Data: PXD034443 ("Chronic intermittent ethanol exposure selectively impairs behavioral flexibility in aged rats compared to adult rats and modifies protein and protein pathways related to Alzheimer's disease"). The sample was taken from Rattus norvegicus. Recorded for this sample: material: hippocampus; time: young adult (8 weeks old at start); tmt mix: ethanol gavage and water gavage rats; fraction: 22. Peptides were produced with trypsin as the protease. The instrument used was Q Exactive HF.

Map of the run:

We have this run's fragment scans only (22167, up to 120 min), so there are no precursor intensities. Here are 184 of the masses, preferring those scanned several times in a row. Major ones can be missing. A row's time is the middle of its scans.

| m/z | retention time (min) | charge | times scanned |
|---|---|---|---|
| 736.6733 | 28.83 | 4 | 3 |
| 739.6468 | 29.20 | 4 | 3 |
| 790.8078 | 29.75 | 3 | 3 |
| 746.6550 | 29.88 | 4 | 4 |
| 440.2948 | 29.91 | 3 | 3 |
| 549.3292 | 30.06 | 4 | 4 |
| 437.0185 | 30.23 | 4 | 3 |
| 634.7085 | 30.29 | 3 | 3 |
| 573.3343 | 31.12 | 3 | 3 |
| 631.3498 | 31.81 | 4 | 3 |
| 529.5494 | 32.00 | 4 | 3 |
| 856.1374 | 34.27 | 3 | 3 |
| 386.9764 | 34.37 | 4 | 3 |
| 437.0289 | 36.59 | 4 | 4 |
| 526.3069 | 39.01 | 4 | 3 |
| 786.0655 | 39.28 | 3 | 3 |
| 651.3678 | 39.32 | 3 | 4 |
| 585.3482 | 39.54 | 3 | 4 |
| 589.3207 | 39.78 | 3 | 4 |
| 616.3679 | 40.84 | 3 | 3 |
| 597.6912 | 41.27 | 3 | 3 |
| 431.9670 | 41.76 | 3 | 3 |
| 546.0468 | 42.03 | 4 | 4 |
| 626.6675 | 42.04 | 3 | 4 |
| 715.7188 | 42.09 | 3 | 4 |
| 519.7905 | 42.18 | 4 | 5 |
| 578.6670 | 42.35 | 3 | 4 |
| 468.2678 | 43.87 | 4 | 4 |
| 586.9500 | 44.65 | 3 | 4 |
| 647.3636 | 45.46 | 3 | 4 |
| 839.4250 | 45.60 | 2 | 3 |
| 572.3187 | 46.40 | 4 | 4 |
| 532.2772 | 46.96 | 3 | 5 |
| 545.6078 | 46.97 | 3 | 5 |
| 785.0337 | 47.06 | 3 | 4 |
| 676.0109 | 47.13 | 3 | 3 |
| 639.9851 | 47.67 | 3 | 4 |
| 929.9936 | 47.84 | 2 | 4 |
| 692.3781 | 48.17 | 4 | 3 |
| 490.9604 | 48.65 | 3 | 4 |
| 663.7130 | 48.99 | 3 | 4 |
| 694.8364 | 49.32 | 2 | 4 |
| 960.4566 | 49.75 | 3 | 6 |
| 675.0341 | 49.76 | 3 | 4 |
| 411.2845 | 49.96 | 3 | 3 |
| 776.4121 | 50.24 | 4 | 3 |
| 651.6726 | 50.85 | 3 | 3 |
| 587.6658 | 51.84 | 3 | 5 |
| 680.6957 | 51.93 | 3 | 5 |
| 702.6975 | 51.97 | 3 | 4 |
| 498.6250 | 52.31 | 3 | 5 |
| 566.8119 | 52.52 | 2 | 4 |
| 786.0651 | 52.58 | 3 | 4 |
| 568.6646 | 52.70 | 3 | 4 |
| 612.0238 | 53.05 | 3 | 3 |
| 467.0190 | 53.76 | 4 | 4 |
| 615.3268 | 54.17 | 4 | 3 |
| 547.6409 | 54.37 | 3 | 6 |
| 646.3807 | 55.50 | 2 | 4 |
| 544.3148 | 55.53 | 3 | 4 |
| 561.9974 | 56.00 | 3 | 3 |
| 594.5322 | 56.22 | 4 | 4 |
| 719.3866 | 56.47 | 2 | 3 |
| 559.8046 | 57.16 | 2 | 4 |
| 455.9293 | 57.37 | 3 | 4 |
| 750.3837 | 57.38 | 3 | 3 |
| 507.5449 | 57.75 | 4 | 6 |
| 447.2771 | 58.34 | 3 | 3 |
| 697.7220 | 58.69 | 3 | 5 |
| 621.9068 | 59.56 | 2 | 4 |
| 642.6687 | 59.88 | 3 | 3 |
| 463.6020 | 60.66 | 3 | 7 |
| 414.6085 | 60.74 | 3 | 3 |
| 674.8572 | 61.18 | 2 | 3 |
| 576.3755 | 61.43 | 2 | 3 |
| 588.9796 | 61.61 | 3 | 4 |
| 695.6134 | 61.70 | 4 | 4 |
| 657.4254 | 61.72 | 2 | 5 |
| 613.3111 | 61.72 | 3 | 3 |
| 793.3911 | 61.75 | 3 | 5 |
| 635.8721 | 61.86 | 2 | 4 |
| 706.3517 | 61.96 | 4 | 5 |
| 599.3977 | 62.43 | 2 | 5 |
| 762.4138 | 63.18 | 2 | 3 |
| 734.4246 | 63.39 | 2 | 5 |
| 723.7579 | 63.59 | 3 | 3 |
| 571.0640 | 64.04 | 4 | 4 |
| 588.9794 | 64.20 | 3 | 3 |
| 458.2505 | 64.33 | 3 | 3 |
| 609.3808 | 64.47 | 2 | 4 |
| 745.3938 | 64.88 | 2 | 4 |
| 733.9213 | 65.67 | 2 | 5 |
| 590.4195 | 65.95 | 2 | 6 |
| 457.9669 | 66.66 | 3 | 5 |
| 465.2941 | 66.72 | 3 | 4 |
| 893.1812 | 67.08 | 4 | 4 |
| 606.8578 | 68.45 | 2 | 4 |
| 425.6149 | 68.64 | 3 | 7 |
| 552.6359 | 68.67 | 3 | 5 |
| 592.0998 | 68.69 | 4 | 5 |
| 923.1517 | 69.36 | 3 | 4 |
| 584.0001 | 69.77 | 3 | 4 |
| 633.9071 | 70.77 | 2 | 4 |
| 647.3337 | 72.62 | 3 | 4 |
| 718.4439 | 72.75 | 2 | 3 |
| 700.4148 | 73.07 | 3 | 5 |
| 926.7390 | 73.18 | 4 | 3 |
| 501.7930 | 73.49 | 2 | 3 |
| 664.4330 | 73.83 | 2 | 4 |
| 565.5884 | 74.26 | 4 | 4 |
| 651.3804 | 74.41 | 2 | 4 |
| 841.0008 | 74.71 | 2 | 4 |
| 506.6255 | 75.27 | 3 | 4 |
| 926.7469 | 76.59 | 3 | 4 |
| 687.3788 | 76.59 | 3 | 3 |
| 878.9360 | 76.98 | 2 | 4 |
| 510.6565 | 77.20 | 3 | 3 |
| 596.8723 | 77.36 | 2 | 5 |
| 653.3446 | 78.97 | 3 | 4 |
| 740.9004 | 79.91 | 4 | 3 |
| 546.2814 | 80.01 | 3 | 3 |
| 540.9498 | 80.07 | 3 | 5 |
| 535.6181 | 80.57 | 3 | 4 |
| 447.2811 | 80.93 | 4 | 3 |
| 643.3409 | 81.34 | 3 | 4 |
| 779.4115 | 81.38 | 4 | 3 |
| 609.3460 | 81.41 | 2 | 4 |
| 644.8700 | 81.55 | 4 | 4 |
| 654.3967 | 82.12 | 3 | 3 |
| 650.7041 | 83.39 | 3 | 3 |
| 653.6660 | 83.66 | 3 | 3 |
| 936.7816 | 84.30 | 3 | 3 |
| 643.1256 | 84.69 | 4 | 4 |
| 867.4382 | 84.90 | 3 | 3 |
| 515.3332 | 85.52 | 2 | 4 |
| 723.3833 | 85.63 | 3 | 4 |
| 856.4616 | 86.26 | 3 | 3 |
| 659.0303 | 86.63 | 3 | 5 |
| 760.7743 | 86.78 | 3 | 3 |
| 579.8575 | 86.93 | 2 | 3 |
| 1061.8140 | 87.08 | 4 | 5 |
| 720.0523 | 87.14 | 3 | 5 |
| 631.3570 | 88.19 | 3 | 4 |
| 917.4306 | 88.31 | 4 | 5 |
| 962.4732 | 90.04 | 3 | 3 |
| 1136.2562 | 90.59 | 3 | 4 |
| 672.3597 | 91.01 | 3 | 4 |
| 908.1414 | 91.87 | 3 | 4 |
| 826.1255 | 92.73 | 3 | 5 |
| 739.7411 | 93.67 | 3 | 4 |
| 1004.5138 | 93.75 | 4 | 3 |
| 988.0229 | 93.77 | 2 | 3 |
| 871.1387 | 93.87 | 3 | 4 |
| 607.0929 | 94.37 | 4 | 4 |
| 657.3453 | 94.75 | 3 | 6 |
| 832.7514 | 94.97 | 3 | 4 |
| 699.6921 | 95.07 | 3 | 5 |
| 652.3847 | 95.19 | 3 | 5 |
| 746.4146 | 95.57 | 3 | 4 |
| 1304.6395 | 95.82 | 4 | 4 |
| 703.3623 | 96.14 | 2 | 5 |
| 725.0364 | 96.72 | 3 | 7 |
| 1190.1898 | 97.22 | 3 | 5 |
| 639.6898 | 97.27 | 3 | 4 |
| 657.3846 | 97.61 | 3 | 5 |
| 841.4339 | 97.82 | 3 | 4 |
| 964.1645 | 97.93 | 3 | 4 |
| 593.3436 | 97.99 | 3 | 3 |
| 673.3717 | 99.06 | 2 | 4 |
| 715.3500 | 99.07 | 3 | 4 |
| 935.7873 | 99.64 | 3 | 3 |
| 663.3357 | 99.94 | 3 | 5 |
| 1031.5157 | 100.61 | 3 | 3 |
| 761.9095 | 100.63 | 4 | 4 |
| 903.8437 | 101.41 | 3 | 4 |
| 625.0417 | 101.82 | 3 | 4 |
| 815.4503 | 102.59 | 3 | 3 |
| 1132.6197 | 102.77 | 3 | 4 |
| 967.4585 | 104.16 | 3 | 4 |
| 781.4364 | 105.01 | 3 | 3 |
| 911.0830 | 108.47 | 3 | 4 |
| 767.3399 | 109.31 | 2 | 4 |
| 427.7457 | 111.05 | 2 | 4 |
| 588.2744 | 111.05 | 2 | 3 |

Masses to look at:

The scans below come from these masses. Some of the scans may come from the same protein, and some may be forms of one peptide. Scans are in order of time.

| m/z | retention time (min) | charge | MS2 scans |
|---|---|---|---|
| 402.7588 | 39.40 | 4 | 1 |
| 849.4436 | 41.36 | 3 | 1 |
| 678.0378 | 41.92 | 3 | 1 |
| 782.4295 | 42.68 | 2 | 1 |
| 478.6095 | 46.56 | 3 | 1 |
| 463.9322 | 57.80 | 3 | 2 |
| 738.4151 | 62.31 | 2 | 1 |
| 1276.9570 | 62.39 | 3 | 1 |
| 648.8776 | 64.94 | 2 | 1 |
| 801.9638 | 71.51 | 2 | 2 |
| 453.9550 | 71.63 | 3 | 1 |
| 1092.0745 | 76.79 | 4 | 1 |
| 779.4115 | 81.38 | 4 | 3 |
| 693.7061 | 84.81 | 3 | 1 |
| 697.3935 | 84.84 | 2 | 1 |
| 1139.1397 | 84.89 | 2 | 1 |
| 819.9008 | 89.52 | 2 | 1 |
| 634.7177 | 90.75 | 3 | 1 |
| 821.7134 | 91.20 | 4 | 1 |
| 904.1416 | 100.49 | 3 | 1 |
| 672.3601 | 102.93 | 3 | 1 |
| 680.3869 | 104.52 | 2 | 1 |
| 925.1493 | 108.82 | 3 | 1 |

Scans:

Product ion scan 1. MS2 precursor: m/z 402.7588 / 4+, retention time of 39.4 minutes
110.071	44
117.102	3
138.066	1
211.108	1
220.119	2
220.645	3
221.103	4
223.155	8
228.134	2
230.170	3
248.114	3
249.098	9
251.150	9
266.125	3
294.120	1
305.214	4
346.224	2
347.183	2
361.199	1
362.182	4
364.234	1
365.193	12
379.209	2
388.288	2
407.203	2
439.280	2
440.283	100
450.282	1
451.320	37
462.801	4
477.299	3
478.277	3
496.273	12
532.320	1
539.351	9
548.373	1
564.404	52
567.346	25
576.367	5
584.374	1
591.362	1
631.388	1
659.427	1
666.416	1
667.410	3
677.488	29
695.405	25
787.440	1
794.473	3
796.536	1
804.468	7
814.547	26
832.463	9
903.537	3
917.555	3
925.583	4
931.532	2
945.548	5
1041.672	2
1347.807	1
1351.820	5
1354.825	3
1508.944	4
Peak annotations: 110.071 H immonium, 223.155 int(HL-CO), 228.134 int(VQ), 251.150 int(HL), 266.125 int(QH), 305.214 tag ion, 364.234 int(HLL), 365.193 int(VQH), 379.209 int(QHL), 451.320 y1, 478.277 int(VQHL), 539.351 a2, 564.404 y2, 567.346 b2, 666.416 b3, 677.488 y3, 794.473 b4, 796.536 y4-H2O, 814.547 y4, 903.537 a5, 925.583 y5-NH3, 931.532 b5, 1041.672 y6
Top hit: (tmtpro)-VYVQHLLK(tmtpro)
Estimated confidence: 99%
Could also be: n/a
Source protein: NADPH--cytochrome P450 reductase (Por, P00388)

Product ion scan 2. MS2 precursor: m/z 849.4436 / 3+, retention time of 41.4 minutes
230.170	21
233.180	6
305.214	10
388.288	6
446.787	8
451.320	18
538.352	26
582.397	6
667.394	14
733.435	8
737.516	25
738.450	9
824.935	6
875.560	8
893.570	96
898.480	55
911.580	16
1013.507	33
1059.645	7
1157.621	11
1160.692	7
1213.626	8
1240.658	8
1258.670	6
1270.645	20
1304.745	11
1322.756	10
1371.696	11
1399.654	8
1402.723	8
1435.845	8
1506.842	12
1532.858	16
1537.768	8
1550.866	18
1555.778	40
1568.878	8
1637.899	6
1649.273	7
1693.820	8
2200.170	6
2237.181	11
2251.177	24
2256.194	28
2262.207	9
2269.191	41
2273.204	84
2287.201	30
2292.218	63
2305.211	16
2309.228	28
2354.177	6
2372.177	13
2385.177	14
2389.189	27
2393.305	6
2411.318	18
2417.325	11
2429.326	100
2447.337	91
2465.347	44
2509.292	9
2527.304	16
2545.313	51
Peak annotations: 305.214 tag ion, 451.320 y1, 538.352 y2, 667.394 y3, 737.516 b1, 893.570 b3-H2O, 898.480 y6, 911.580 b3, 1013.507 y7, 1157.621 b5-H2O, 1213.626 y9, 1258.670 b6-H2O, 1270.645 y10, 1322.756 b8-H3PO4, 1371.696 y11, 1402.723 b8-H2O, 1435.845 b9-H3PO4, 1537.768 y13-H3PO4, 1550.866 b10-H3PO4, 1637.899 b11-H3PO4
Top hit: (tmtpro)-K(tmtpro)SSPS(ph)TGSLDSGSESK(tmtpro)
Estimated confidence: 50%
Could also be: (tmtpro)-K(tmtpro)SS(ph)PSTGSLDSGSESK(tmtpro), probability 45%
Source protein: Arf-GAP with coiled-coil, ANK repeat and PH domain-containing protein 2 (Acap2, Q5FVC7)

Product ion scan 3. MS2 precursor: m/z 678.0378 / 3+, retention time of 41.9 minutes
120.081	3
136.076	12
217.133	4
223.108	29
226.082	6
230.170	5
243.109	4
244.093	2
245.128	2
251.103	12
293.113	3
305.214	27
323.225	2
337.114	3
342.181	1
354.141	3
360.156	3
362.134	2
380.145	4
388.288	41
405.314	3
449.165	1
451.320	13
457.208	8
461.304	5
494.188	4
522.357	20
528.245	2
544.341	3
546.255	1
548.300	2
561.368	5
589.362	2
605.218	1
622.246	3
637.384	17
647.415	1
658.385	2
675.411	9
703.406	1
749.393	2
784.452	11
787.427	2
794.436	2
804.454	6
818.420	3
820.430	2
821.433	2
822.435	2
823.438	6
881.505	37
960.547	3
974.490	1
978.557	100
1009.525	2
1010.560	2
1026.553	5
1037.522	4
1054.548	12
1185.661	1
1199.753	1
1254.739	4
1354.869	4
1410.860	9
Peak annotations: 120.081 F immonium, 136.076 Y immonium, 217.133 int(PF-CO), 223.108 a2, 226.082 int(EN-H2O), 243.109 int(NQ), 244.093 int(EN), 245.128 int(PF), 251.103 b2, 293.113 int(YE), 305.214 tag ion, 342.181 int(PPF), 360.156 int(PFD), 362.134 b3-H2O, 380.145 b3, 451.320 y1, 457.208 int(PPFD), 494.188 b4, 522.357 y2, 528.245 int(PPFDA), 561.368 int(QK(tmtpro)), 605.218 b5-NH3, 622.246 b5, 637.384 y3, 675.411 int(NQK(tmtpro)), 784.452 y4, 804.454 int(ENQK(tmtpro)), 881.505 y5, 960.547 y6-H2O, 978.557 y6, 1026.553 a6, 1037.522 b6-NH3, 1054.548 b6, 1410.860 y7
Top hit: SYENQK(tmtpro)PPFDAK(tmtpro)
Estimated confidence: 99%
Could also be: n/a
Source protein: NADPH--cytochrome P450 reductase (Por, P00388)

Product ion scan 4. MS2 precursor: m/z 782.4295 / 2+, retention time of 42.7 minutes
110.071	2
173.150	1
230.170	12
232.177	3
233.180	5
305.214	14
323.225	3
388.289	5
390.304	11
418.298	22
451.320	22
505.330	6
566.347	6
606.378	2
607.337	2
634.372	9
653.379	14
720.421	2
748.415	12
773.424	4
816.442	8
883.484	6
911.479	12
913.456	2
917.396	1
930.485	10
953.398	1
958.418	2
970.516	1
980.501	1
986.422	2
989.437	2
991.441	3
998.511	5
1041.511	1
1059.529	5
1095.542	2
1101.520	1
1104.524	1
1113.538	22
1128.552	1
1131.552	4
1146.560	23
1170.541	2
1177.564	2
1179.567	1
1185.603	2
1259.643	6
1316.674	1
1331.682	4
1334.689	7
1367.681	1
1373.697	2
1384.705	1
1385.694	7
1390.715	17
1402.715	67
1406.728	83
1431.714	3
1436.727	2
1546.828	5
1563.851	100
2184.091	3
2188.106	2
Peak annotations: 305.214 tag ion, 390.304 a1, 418.298 b1, 451.320 y1, 505.330 b2, 566.347 y2, 606.378 a3, 634.372 b3, 653.379 y3, 720.421 a4, 748.415 b4, 773.424 p-H2O²⁺, 816.442 y4, 883.484 a5, 911.479 b5, 913.456 y5-NH3, 930.485 y5, 970.516 a6, 980.501 b6-H2O, 998.511 b6, 1041.511 y6-H2O, 1059.529 y6, 1113.538 b7, 1128.552 y7-H2O, 1146.560 y7, 1563.851 p
Top hit: (tmtpro)-ISENYSDK(tmtpro)
Estimated confidence: 99%
Could also be: n/a
Source protein: Electrogenic sodium bicarbonate cotransporter 1 (Slc4a4, Q9JI66)

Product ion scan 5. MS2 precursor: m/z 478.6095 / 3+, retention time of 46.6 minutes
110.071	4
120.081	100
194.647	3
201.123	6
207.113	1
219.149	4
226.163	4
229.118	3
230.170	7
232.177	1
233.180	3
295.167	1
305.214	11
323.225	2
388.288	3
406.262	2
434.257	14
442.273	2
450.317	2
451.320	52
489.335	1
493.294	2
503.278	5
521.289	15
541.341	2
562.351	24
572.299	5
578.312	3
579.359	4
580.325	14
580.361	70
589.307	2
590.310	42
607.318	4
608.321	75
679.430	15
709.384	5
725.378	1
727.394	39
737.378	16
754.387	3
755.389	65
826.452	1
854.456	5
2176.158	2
Peak annotations: 120.081 F immonium, 201.123 int(VE-CO), 226.163 y1²⁺, 229.118 int(VE), 305.214 tag ion, 406.262 a1, 434.257 b1, 451.320 y1, 493.294 a2, 503.278 b2-H2O, 521.289 b2, 562.351 y2-H2O, 580.325 a3, 580.361 y2, 590.310 b3-H2O, 608.321 b3, 679.430 y3, 727.394 a4, 737.378 b4-H2O, 755.389 b4, 854.456 b5
Top hit: (tmtpro)-ESSFVEK(tmtpro)
Estimated confidence: 99%
Could also be: n/a
Source protein: NADPH--cytochrome P450 reductase (Por, P00388)

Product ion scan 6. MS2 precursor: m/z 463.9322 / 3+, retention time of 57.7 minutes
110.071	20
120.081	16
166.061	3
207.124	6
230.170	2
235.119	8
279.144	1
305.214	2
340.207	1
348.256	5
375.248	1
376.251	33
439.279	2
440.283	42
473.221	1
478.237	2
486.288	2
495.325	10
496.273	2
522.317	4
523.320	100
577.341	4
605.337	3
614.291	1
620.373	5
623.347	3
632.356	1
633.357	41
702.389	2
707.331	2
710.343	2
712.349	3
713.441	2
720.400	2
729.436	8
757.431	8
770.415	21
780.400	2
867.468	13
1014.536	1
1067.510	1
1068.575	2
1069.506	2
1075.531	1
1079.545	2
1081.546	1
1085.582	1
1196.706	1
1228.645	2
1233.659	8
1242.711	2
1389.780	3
Peak annotations: 120.081 F immonium, 305.214 tag ion, 348.256 a1, 376.251 b1, 495.325 a2, 523.320 b2, 867.468 y5, 1014.536 y6, 1389.780 p
Top hit: (tmtpro)-AFC(cam)AANK(tmtpro)
Estimated confidence: 60%
Could also be: n/a
Source protein: Arf-GAP with coiled-coil, ANK repeat and PH domain-containing protein 2 (Acap2, Q5FVC7), if the peptide is right

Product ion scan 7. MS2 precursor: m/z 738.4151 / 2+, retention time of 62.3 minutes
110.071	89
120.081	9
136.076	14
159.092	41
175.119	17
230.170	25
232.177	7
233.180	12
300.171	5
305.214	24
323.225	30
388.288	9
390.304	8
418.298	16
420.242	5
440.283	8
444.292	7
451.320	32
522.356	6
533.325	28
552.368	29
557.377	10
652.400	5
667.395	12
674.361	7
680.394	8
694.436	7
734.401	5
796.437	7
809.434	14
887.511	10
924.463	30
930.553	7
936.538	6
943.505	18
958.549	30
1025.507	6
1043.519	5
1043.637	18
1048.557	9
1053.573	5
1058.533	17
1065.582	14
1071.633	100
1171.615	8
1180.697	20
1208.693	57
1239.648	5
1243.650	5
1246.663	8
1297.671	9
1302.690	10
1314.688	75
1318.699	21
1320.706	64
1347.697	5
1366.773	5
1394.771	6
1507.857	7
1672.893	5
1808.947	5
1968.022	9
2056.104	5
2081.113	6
Peak annotations: 120.081 F immonium, 305.214 tag ion, 390.304 a1, 418.298 b1, 451.320 y1, 533.325 b2, 552.368 y2, 652.400 a3, 667.395 y3, 680.394 b3, 796.437 y4, 809.434 b4, 924.463 b5, 943.505 y5, 1025.507 b6, 1058.533 y6
Top hit: (tmtpro)-LDFEDTK(tmtpro)
Estimated confidence: 99%
Could also be: n/a
Source protein: Protocadherin gamma-C3 (Pcdhgc3, I6LBX8)

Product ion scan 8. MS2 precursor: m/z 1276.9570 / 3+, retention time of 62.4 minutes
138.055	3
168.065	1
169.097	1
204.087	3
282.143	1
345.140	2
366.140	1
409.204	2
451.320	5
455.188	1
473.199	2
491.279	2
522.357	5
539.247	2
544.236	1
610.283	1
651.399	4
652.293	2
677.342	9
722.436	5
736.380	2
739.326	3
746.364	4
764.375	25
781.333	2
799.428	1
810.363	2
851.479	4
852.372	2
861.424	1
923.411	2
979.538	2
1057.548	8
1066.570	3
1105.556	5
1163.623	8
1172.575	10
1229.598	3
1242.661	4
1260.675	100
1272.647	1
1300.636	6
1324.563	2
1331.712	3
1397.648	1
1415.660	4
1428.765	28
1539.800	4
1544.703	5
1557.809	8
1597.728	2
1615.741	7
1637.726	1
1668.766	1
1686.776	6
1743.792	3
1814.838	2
Peak annotations: 169.097 int(PA), 282.143 int(SPP), 345.140 int(SQE), 451.320 y1, 491.279 b2, 522.357 y2, 539.247 int(PPSQE), 610.283 int(PPSQEA), 651.399 y3, 677.342 b4, 722.436 y4, 736.380 a5, 746.364 b5-H2O, 764.375 b5, 851.479 y5, 861.424 b6, 979.538 y6, 1057.548 b8, 1066.570 y7, 1163.623 y8, 1172.575 b9, 1229.598 b10, 1242.661 y9-H2O, 1260.675 y9, 1272.647 a11, 1300.636 b11, 1331.712 y10, 1397.648 b12-H2O, 1415.660 b12, 1428.765 y11, 1539.800 y12-H2O, 1544.703 b13, 1557.809 y12, 1597.728 b14-H2O, 1615.741 b14, 1668.766 b15-H2O, 1686.776 b15, 1743.792 b16, 1814.838 b17
Top hit: (tmtpro)-GEGESPPVN(deam)GADEAAGATGDAIEPAPPSQEAEAK(tmtpro)
Estimated confidence: 99%
Could also be: n/a
Source protein: MARCKS-related protein (Marcksl1, Q9EPH2)

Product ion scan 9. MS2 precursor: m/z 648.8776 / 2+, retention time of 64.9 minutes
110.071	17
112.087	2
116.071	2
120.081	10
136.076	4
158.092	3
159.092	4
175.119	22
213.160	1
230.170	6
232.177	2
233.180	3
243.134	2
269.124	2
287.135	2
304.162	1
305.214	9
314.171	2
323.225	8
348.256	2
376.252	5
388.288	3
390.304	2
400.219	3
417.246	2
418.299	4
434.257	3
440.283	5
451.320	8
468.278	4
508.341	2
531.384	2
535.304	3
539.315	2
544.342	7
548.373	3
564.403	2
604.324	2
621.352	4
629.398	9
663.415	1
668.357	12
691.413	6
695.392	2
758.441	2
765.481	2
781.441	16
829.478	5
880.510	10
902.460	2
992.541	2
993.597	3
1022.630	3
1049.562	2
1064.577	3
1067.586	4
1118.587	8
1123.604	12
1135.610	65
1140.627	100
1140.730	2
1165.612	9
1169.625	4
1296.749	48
Peak annotations: 112.087 R-NH3 immonium, 136.076 Y immonium, 158.092 y1-NH3, 175.119 y1, 287.135 y2-NH3, 304.162 y2, 305.214 tag ion, 314.171 int(AEL), 400.219 y3-NH3, 417.246 y3, 440.283 a1, 468.278 b1, 539.315 b2, 629.398 y5, 668.357 b3, 758.441 y6, 781.441 b4, 829.478 y7, 880.510 b5, 993.597 b6, 1296.749 p
Top hit: (tmtpro)-YAELVLER
Estimated confidence: 99%
Could also be: n/a
Source protein: Protocadherin gamma-C3 (Pcdhgc3, I6LBX8)

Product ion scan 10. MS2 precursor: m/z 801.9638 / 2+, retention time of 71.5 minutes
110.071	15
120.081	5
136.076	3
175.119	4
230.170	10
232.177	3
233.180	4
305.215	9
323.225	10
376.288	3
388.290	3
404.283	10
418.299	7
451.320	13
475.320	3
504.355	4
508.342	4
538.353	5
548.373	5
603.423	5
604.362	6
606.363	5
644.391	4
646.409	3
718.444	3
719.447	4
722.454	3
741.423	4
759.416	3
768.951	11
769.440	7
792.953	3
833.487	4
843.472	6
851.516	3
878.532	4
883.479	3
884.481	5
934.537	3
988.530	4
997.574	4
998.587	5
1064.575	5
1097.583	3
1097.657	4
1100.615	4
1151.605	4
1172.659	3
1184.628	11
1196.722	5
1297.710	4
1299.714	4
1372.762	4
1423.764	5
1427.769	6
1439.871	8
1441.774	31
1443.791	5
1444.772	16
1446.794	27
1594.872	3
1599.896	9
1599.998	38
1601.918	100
Peak annotations: 305.215 tag ion, 418.299 b1, 451.320 y1, 475.320 b2, 538.353 y2, 606.363 b3, 719.447 b4, 792.953 p-H2O²⁺, 833.487 b5, 884.481 y5, 934.537 b6, 997.574 y6
Top hit: (tmtpro)-LGMLNTMSK(tmtpro)
Estimated confidence: 90%
Could also be: n/a
Source protein: Endophilin-A3 (Sh3gl3, O35180)

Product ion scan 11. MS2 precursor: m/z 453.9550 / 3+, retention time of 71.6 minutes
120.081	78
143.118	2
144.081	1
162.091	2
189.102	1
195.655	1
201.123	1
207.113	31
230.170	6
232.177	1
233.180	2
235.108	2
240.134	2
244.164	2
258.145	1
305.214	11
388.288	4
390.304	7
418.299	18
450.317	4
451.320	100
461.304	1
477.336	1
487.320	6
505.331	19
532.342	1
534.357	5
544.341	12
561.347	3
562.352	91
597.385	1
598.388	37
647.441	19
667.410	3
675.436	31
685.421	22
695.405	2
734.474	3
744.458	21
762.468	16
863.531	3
Peak annotations: 120.081 F immonium, 201.123 int(LS), 207.113 int(SF-CO), 235.108 int(SF), 240.134 int(SGL-H2O), 258.145 int(SGL), 305.214 tag ion, 390.304 a1, 418.299 b1, 451.320 y1, 477.336 a2, 487.320 b2-H2O, 505.331 b2, 534.357 a3, 544.341 b3-H2O, 562.352 b3, 598.388 y2, 647.441 a4, 667.410 y3-H2O, 675.436 b4, 685.421 y3, 734.474 a5, 744.458 b5-H2O, 762.468 b5
Top hit: (tmtpro)-LSGLSFK(tmtpro)
Estimated confidence: 99%
Could also be: n/a
Source protein: MARCKS-related protein (Marcksl1, Q9EPH2)

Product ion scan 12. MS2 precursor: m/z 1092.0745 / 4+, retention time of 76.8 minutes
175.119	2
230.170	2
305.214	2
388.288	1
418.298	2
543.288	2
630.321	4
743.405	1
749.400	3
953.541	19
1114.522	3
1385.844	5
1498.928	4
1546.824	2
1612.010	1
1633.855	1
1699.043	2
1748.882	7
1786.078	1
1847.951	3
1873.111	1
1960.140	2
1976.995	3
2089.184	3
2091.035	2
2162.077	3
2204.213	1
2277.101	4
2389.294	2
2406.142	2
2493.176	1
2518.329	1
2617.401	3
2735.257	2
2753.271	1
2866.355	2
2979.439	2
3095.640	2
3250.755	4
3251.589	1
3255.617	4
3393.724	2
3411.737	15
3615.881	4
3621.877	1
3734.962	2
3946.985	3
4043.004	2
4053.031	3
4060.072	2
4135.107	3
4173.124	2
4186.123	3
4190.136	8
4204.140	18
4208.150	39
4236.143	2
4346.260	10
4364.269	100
Peak annotations: 175.119 y1, 305.214 tag ion, 418.298 b1, 543.288 y5, 630.321 y6, 743.405 y7, 749.400 b4, 953.541 y9, 1114.522 b7, 1385.844 y10, 1498.928 y11, 1546.824 b8, 1612.010 y12, 1633.855 b9, 1699.043 y13, 1748.882 b10, 1786.078 y14, 1847.951 b11, 1873.111 y15, 1960.140 y16, 1976.995 b12, 2089.184 y17, 2091.035 b13, 2162.077 b14, 2204.213 y18, 2277.101 b15, 2389.294 y20, 2406.142 b16, 2493.176 b17, 2518.329 y21, 2617.401 y22, 4173.124 b31-H2O
Top hit: (tmtpro)-ISEN(deam)YSDK(tmtpro)SDVENADESSSSILK(tmtpro)PLISPAAER
Estimated confidence: 95%
Could also be: n/a
Source protein: Electrogenic sodium bicarbonate cotransporter 1 (Slc4a4, Q9JI66)

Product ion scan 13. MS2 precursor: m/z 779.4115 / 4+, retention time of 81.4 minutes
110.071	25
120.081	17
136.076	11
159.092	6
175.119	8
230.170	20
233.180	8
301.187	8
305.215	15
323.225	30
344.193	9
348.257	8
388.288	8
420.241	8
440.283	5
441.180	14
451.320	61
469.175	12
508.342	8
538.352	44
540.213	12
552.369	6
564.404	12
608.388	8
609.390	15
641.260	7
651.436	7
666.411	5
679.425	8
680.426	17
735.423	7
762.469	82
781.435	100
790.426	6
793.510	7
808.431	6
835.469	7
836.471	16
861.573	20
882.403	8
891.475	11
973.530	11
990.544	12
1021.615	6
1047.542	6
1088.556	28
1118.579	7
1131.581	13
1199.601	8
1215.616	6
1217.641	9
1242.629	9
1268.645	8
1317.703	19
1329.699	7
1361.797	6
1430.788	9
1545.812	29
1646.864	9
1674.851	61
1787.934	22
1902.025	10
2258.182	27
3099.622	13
Peak annotations: none
Top hit: no reliable match

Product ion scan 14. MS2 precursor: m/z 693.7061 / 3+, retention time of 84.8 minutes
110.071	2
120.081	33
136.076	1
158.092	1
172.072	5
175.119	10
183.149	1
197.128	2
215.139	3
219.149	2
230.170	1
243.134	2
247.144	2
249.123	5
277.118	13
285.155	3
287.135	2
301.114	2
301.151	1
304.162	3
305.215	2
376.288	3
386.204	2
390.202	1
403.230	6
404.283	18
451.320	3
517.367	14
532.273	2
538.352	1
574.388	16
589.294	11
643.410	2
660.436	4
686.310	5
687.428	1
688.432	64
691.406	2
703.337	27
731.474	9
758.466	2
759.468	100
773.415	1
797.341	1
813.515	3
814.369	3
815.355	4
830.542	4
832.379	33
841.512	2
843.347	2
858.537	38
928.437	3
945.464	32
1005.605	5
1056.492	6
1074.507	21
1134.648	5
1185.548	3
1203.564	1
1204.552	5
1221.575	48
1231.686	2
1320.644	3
Peak annotations: 120.081 F immonium, 158.092 y1-NH3, 172.072 int(GN), 175.119 y1, 215.139 int(EL-CO), 219.149 int(VF-CO), 243.134 int(EL), 247.144 int(VF), 249.123 int(FE-CO), 277.118 int(FE), 285.155 int(LGN), 287.135 y2-NH3, 301.114 int(ENG), 304.162 y2, 305.215 tag ion, 376.288 a1, 386.204 y3-NH3, 390.202 int(FEL), 403.230 y3, 404.283 b1, 517.367 b2, 532.273 y4, 574.388 b3, 589.294 y5, 660.436 a4, 686.310 y6-NH3, 688.432 b4, 703.337 y6, 731.474 a5, 759.468 b5, 814.369 y7-H2O, 815.355 y7-NH3, 830.542 a6, 832.379 y7, 841.512 b6-NH3, 858.537 b6, 928.437 y8-NH3, 945.464 y8, 1005.605 b7, 1056.492 y9-H2O, 1074.507 y9, 1134.648 b8, 1203.564 y10-H2O, 1204.552 y10-NH3, 1221.575 y10, 1320.644 y11
Top hit: (tmtpro)-VLGNAVFELENGEVER
Estimated confidence: 99%
Could also be: n/a
Source protein: E3 ubiquitin-protein ligase Praja-2 (Pja2, Q63364)

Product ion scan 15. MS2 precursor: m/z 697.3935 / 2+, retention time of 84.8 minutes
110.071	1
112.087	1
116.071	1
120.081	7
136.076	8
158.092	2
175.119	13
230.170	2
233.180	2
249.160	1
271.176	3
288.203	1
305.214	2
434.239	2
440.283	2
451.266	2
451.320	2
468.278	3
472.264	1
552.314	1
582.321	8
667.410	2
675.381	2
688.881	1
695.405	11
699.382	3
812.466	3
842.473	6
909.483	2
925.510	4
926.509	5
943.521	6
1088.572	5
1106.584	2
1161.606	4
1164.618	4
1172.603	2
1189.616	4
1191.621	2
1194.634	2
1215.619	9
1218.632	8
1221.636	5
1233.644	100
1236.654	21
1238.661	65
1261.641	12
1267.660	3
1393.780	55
Peak annotations: 112.087 R-NH3 immonium, 120.081 F immonium, 136.076 Y immonium, 158.092 y1-NH3, 175.119 y1, 271.176 y2-NH3, 288.203 y2, 305.214 tag ion, 434.239 y3-NH3, 440.283 a1, 451.266 y3, 468.278 b1, 552.314 y4, 582.321 b2, 667.410 a3, 688.881 p-NH3²⁺, 695.405 b3, 699.382 y5, 812.466 y6, 842.473 b4, 909.483 y7-NH3, 925.510 b5-H2O, 926.509 y7, 943.521 b5, 1088.572 b6-H2O, 1106.584 b6, 1393.780 p
Top hit: (tmtpro)-YNIFTYLR
Estimated confidence: 99%
Could also be: n/a
Source protein: Metabotropic glutamate receptor 2 (Grm2, P31421)

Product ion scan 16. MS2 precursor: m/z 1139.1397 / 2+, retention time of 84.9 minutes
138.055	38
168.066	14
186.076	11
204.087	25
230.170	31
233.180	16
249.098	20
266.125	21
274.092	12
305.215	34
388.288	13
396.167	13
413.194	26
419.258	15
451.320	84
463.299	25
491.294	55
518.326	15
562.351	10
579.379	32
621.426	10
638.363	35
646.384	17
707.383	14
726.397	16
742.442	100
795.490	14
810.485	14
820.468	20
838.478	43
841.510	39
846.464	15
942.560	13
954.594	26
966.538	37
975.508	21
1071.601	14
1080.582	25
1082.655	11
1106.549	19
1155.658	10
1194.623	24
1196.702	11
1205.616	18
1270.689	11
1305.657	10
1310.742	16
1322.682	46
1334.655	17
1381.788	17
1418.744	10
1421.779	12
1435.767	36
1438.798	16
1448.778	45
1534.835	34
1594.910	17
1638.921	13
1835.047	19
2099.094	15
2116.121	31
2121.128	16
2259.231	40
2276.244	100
Peak annotations: 305.215 tag ion, 451.320 y1, 463.299 a1, 491.294 b1, 562.351 y2-NH3, 579.379 y2, 638.363 b2, 707.383 b3-H2O, 742.442 y3, 810.485 a4, 820.468 b4-H2O, 838.478 b4, 841.510 y4, 954.594 y5, 966.538 b5, 1080.582 b6, 1082.655 y6, 1194.623 b7, 1196.702 y7, 1305.657 b8-NH3, 1310.742 y8, 1322.682 b8, 1418.744 b9-NH3, 1421.779 y9-NH3, 1435.767 b9, 1438.798 y9, 1534.835 b10, 1638.921 y11
Top hit: (tmtpro)-WFSIQNNQLVYQK(tmtpro) at M+1
Estimated confidence: 99%
Could also be: n/a
Source protein: Arf-GAP with coiled-coil, ANK repeat and PH domain-containing protein 2 (Acap2, Q5FVC7)

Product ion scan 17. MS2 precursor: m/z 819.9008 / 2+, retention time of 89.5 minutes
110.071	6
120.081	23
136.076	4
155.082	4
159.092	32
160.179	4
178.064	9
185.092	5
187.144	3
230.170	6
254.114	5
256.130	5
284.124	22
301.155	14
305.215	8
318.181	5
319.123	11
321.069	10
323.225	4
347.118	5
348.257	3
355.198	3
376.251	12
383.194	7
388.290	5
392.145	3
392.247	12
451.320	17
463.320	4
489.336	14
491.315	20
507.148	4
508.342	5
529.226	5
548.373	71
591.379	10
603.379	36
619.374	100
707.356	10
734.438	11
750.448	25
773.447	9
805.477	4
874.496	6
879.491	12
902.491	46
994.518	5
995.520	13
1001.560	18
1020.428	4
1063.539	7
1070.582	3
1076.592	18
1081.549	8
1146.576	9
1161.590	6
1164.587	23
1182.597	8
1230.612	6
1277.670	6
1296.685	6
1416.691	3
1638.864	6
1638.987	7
Peak annotations: 159.092 W immonium, 284.124 int(PGE), 305.215 tag ion, 318.181 y2, 383.194 int(PGEV), 392.247 b1, 463.320 a2, 491.315 b2, 507.148 int(C(cam)C(cam)W), 591.379 a3, 619.374 b3, 773.447 b5, 874.496 a6, 902.491 b6, 1001.560 b7, 1020.428 y8, 1161.590 b8
Top hit: (tmtpro)-SVQPGEVC(cam)C(cam)WL
Estimated confidence: 99%
Could also be: n/a
Source protein: Metabotropic glutamate receptor 2 (Grm2, P31421)

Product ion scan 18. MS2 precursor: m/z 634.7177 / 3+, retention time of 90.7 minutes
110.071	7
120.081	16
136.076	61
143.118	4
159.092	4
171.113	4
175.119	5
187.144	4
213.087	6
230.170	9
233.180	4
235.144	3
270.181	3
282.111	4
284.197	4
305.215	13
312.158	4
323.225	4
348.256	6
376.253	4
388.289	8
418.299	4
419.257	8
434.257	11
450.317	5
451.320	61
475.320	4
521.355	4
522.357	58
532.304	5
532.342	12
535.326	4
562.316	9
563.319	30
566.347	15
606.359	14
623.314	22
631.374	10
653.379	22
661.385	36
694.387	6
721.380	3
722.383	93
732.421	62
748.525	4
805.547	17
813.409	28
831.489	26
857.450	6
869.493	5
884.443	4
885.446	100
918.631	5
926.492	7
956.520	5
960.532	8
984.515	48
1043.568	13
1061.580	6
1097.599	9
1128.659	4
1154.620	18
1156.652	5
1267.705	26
Peak annotations: 136.076 Y immonium, 143.118 int(LG-CO), 171.113 int(LG), 270.181 int(VLG), 284.197 int(LGL), 305.215 tag ion, 451.320 y1, 522.357 y2, 623.314 b3, 694.387 a4, 722.383 b4, 748.525 y4, 805.547 y5, 857.450 a5, 885.446 b5, 918.631 y6, 956.520 a6, 984.515 b6, 1097.599 b7, 1154.620 b8, 1267.705 b9
Top hit: (tmtpro)-GTC(cam)VYVLGLIAK(tmtpro)
Estimated confidence: 99%
Could also be: n/a
Source protein: RPTOR independent companion of MTOR, complex 2 (Rictor, A0A8I5ZNG4)

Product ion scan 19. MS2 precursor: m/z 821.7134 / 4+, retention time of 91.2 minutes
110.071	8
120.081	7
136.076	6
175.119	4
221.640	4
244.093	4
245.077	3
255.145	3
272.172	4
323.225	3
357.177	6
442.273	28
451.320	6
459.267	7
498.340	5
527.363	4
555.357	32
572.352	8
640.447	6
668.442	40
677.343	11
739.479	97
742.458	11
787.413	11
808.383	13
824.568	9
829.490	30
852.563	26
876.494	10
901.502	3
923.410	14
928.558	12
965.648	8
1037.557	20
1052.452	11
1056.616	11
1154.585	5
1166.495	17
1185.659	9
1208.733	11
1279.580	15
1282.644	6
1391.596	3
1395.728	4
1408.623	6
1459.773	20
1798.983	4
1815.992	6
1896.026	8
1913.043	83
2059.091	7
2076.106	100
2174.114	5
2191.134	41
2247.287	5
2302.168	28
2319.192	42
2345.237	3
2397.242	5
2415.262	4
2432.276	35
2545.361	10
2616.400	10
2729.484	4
Peak annotations: 110.071 H immonium, 136.076 Y immonium, 175.119 y1, 221.640 b1²⁺, 244.093 int(QD), 255.145 y2-NH3, 272.172 y2, 357.177 int(LQD), 442.273 b1, 498.340 y4, 527.363 a2, 555.357 b2, 640.447 a3, 668.442 b3, 739.479 b4, 787.413 y6, 824.568 a5, 852.563 b5, 965.648 b6, 1037.557 y8, 1208.733 b8, 1459.773 y12, 1815.992 y15, 1896.026 y16-NH3, 1913.043 y16, 2059.091 y17-NH3, 2076.106 y17, 2174.114 y18-NH3, 2191.134 y18, 2247.287 b17, 2302.168 y19-NH3, 2319.192 y19, 2415.262 y20-NH3, 2432.276 y20, 2545.361 y21, 2616.400 y22, 2729.484 y23
Top hit: (tmtpro)-HILAILQDYPSLRPPIDHLC(cam)ELLPR
Estimated confidence: 99%
Could also be: n/a
Source protein: NADPH--cytochrome P450 reductase (Por, P00388)

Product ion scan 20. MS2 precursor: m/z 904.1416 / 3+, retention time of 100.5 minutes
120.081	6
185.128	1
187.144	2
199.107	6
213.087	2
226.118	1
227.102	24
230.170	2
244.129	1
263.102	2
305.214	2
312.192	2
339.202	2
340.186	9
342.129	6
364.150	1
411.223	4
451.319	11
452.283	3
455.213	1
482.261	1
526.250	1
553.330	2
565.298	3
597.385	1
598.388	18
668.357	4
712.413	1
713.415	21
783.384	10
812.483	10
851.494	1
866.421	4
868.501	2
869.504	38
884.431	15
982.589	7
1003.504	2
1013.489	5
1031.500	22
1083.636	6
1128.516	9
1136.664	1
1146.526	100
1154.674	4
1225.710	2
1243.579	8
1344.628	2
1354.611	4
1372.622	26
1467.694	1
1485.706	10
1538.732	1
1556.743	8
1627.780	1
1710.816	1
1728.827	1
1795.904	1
Peak annotations: 120.081 F immonium, 185.128 int(LA), 199.107 int(PE-CO), 213.087 int(DP), 226.118 int(AAT-H2O), 227.102 int(PE), 244.129 int(AAT), 263.102 int(FD), 305.214 tag ion, 340.186 int(PEL), 342.129 int(DPE), 364.150 int(DTF), 411.223 int(PELA), 451.319 y1, 452.283 b1, 455.213 int(DPEL), 482.261 int(PELAA), 553.330 b2, 598.388 y2, 668.357 b3, 713.415 y3, 783.384 b4, 812.483 y4, 851.494 y5-H2O, 866.421 b5-H2O, 869.504 y5, 884.431 b5, 982.589 y6, 1003.504 a6, 1013.489 b6-H2O, 1031.500 b6, 1083.636 y7, 1128.516 b7-H2O, 1136.664 y8-H2O, 1146.526 b7, 1154.674 y8, 1225.710 y9, 1243.579 b8, 1344.628 a9, 1354.611 b9-H2O, 1372.622 b9, 1467.694 b10-H2O, 1485.706 b10, 1538.732 b11-H2O, 1556.743 b11, 1627.780 b12, 1710.816 b13-H2O, 1728.827 b13
Top hit: (tmtpro)-FTDDTFDPELAATIGVDFK(tmtpro)
Estimated confidence: 99%
Could also be: n/a
Source protein: Ras-related protein Rab-18 (Rab18, Q5EB77)

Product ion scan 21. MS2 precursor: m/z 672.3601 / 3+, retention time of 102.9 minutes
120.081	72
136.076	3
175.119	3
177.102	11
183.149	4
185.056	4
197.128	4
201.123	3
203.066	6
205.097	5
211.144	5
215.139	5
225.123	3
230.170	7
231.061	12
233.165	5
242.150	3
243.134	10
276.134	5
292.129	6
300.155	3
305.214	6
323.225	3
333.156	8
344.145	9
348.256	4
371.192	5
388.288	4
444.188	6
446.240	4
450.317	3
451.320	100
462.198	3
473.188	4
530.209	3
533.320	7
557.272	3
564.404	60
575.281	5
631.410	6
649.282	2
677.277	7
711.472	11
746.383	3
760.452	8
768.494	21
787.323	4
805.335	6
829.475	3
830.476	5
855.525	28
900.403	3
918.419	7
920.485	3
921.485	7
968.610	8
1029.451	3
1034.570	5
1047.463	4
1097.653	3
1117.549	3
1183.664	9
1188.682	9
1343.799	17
Peak annotations: 120.081 F immonium, 177.102 int(GF-CO), 201.123 int(IS), 203.066 a2, 205.097 int(GF), 215.139 int(LE-CO), 225.123 int(LE-H2O), 231.061 b2, 242.150 int(QL), 243.134 int(LE), 276.134 int(FQ), 292.129 int(SGF), 300.155 int(LEG), 305.214 tag ion, 333.156 int(GFQ), 344.145 b3, 371.192 int(QLE), 446.240 int(GFQL), 451.320 y1, 462.198 int(EGFQ), 473.188 b4, 530.209 b5, 564.404 y2, 649.282 a6, 677.277 b6, 711.472 y3, 768.494 y4, 787.323 b7-H2O, 805.335 b7, 855.525 y5, 900.403 b8-H2O, 918.419 b8, 968.610 y6, 1029.451 b9-H2O, 1047.463 b9, 1097.653 y7
Top hit: DDLEGFQLEISGFLK(tmtpro)
Estimated confidence: 99%
Could also be: n/a
Source protein: Family with sequence similarity 98, member B (Fam98b, D4AE02)

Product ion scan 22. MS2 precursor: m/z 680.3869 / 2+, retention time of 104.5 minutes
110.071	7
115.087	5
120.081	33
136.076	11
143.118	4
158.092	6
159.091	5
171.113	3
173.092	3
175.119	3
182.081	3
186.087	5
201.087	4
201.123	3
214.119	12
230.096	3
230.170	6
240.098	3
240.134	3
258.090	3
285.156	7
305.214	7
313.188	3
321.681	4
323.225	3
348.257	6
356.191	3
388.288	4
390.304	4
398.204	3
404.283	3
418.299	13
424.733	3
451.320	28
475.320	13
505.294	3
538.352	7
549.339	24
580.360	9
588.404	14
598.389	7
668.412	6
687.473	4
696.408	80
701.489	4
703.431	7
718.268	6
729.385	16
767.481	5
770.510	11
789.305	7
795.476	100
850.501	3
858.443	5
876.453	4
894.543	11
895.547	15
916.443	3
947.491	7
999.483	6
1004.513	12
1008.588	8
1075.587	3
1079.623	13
Peak annotations: 120.081 F immonium, 136.076 Y immonium, 143.118 int(AV-CO), 158.092 int(NA-CO), 171.113 int(AV), 182.081 y1, 186.087 int(NA), 214.119 int(VN), 285.156 int(VNA), 305.214 tag ion, 313.188 int(VVN), 390.304 a1, 418.299 b1, 549.339 b2, 668.412 a3, 696.408 b3, 767.481 a4, 795.476 b4, 894.543 b5, 1008.588 b6, 1079.623 b7
Top hit: (tmtpro)-IMFVVNAVY
Estimated confidence: 99%
Could also be: n/a
Source protein: Metabotropic glutamate receptor 2 (Grm2, P31421) (or a close relative)

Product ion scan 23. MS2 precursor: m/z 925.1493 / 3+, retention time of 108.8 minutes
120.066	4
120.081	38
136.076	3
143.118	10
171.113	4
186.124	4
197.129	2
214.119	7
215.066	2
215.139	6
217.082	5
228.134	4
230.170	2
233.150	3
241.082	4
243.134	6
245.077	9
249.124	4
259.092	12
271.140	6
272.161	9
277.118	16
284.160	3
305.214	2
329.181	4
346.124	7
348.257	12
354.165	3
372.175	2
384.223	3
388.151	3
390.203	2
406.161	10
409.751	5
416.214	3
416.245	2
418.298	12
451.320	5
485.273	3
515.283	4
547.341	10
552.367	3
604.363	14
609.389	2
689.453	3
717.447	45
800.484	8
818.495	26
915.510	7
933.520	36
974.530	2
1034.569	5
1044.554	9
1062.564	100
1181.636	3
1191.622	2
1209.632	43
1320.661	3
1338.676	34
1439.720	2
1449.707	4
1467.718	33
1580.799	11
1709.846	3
Peak annotations: 120.066 y1, 120.081 F immonium, 143.118 int(GL-CO), 171.113 int(GL), 186.124 int(NV-CO), 214.119 int(NV), 215.139 y2-H2O, 217.082 int(TD), 228.134 int(IN), 233.150 y2, 241.082 int(EE-H2O), 243.134 int(EL), 245.077 int(DE), 249.124 int(EF-CO), 259.092 int(EE), 271.140 int(NVG), 272.161 y3-H2O, 277.118 int(EF), 305.214 tag ion, 329.181 int(TIN), 346.124 int(TDE), 354.165 int(EEL-H2O), 372.175 int(EEL), 384.223 int(INVG), 388.151 int(EFE-H2O), 390.203 int(LEF), 406.161 int(EFE), 416.214 int(STIN), 418.298 b1, 485.273 y5-H2O, 547.341 b2, 604.363 b3, 689.453 a4, 717.447 b4, 800.484 b5-H2O, 818.495 b5, 915.510 b6-H2O, 933.520 b6, 1034.569 a7, 1044.554 b7-H2O, 1062.564 b7, 1181.636 a8, 1191.622 b8-H2O, 1209.632 b8, 1320.661 b9-H2O, 1338.676 b9, 1439.720 a10, 1449.707 b10-H2O, 1467.718 b10, 1580.799 b11, 1709.846 b12
Top hit: (tmtpro)-IEGLTDEFEELEFLSTINVGLT
Estimated confidence: 99%
Could also be: n/a
Source protein: Acidic leucine-rich nuclear phosphoprotein 32 family member A (Anp32a, P49911)

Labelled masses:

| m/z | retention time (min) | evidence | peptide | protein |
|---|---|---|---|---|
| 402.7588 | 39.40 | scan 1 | (tmtpro)-VYVQHLLK(tmtpro) | Por |
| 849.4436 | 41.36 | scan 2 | (tmtpro)-K(tmtpro)SSPS(ph)TGSLDSGSESK(tmtpro) (site uncertain) | Acap2 |
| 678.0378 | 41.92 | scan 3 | SYENQK(tmtpro)PPFDAK(tmtpro) | Por |
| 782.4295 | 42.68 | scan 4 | (tmtpro)-ISENYSDK(tmtpro) | Slc4a4 |
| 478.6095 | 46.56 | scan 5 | (tmtpro)-ESSFVEK(tmtpro) | Por |
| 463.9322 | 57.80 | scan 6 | (tmtpro)-AFC(cam)AANK(tmtpro) (uncertain) | Acap2, if the peptide is right |
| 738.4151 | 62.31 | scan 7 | (tmtpro)-LDFEDTK(tmtpro) | Pcdhgc3 |
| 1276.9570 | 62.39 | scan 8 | (tmtpro)-GEGESPPVN(deam)GADEAAGATGDAIEPAPPSQEAEAK(tmtpro) | Marcksl1 |
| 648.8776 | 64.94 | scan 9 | (tmtpro)-YAELVLER | Pcdhgc3 |
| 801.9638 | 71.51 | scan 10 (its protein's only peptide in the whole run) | (tmtpro)-LGMLNTMSK(tmtpro) | Sh3gl3 (rests on one peptide) |
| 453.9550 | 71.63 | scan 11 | (tmtpro)-LSGLSFK(tmtpro) | Marcksl1 |
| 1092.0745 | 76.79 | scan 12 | (tmtpro)-ISEN(deam)YSDK(tmtpro)SDVENADESSSSILK(tmtpro)PLISPAAER | Slc4a4 |
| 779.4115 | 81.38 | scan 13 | no label | - |
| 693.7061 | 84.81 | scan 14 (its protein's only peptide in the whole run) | (tmtpro)-VLGNAVFELENGEVER | Pja2 (rests on one peptide) |
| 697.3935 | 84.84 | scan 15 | (tmtpro)-YNIFTYLR | Grm2 |
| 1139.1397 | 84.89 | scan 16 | (tmtpro)-WFSIQNNQLVYQK(tmtpro) at M+1 | Acap2 |
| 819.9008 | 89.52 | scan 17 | (tmtpro)-SVQPGEVC(cam)C(cam)WL | Grm2 |
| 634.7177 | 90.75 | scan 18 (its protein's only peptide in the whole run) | (tmtpro)-GTC(cam)VYVLGLIAK(tmtpro) | Rictor (rests on one peptide) |
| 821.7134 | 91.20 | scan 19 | (tmtpro)-HILAILQDYPSLRPPIDHLC(cam)ELLPR | Por |
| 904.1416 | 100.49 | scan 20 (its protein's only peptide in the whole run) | (tmtpro)-FTDDTFDPELAATIGVDFK(tmtpro) | Rab18 (rests on one peptide) |
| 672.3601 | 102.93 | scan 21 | DDLEGFQLEISGFLK(tmtpro) | Fam98b |
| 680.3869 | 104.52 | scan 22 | (tmtpro)-IMFVVNAVY | Grm2 (or a close relative) |
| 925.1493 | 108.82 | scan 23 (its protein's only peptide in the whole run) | (tmtpro)-IEGLTDEFEELEFLSTINVGLT | Anp32a (rests on one peptide) |

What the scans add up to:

- Scans 1, 3, 5 and 19: 4 peptides of NADPH--cytochrome P450 reductase (Por, P00388). These scans cover residues 66-72, 268-279, 426-450 and 603-610 of its 678 residues.
- Scans 2 and 16: 2 peptides of Arf-GAP with coiled-coil, ANK repeat and PH domain-containing protein 2 (Acap2, Q5FVC7). These scans cover residues 288-300 and 377-392 of its 770 residues. Scan 6 may belong here too.
- Scans 4 and 12: 2 peptides of Electrogenic sodium bicarbonate cotransporter 1 (Slc4a4, Q9JI66). These scans cover residues 60-91 of its 1079 residues.
- Scans 7 and 9: 2 peptides of Protocadherin gamma-C3 (Pcdhgc3, I6LBX8). These scans cover residues 193-200 and 310-316 of its 934 residues.
- Scans 8 and 11: 2 peptides of MARCKS-related protein (Marcksl1, Q9EPH2). These scans cover residues 44-77 and 100-106 of its 199 residues.
- Scans 15, 17 and 22: 3 peptides of Metabotropic glutamate receptor 2 (Grm2, P31421). These scans cover residues 378-386, 453-460 and 511-521 of its 872 residues. 1 of the peptides could also come from a close relative.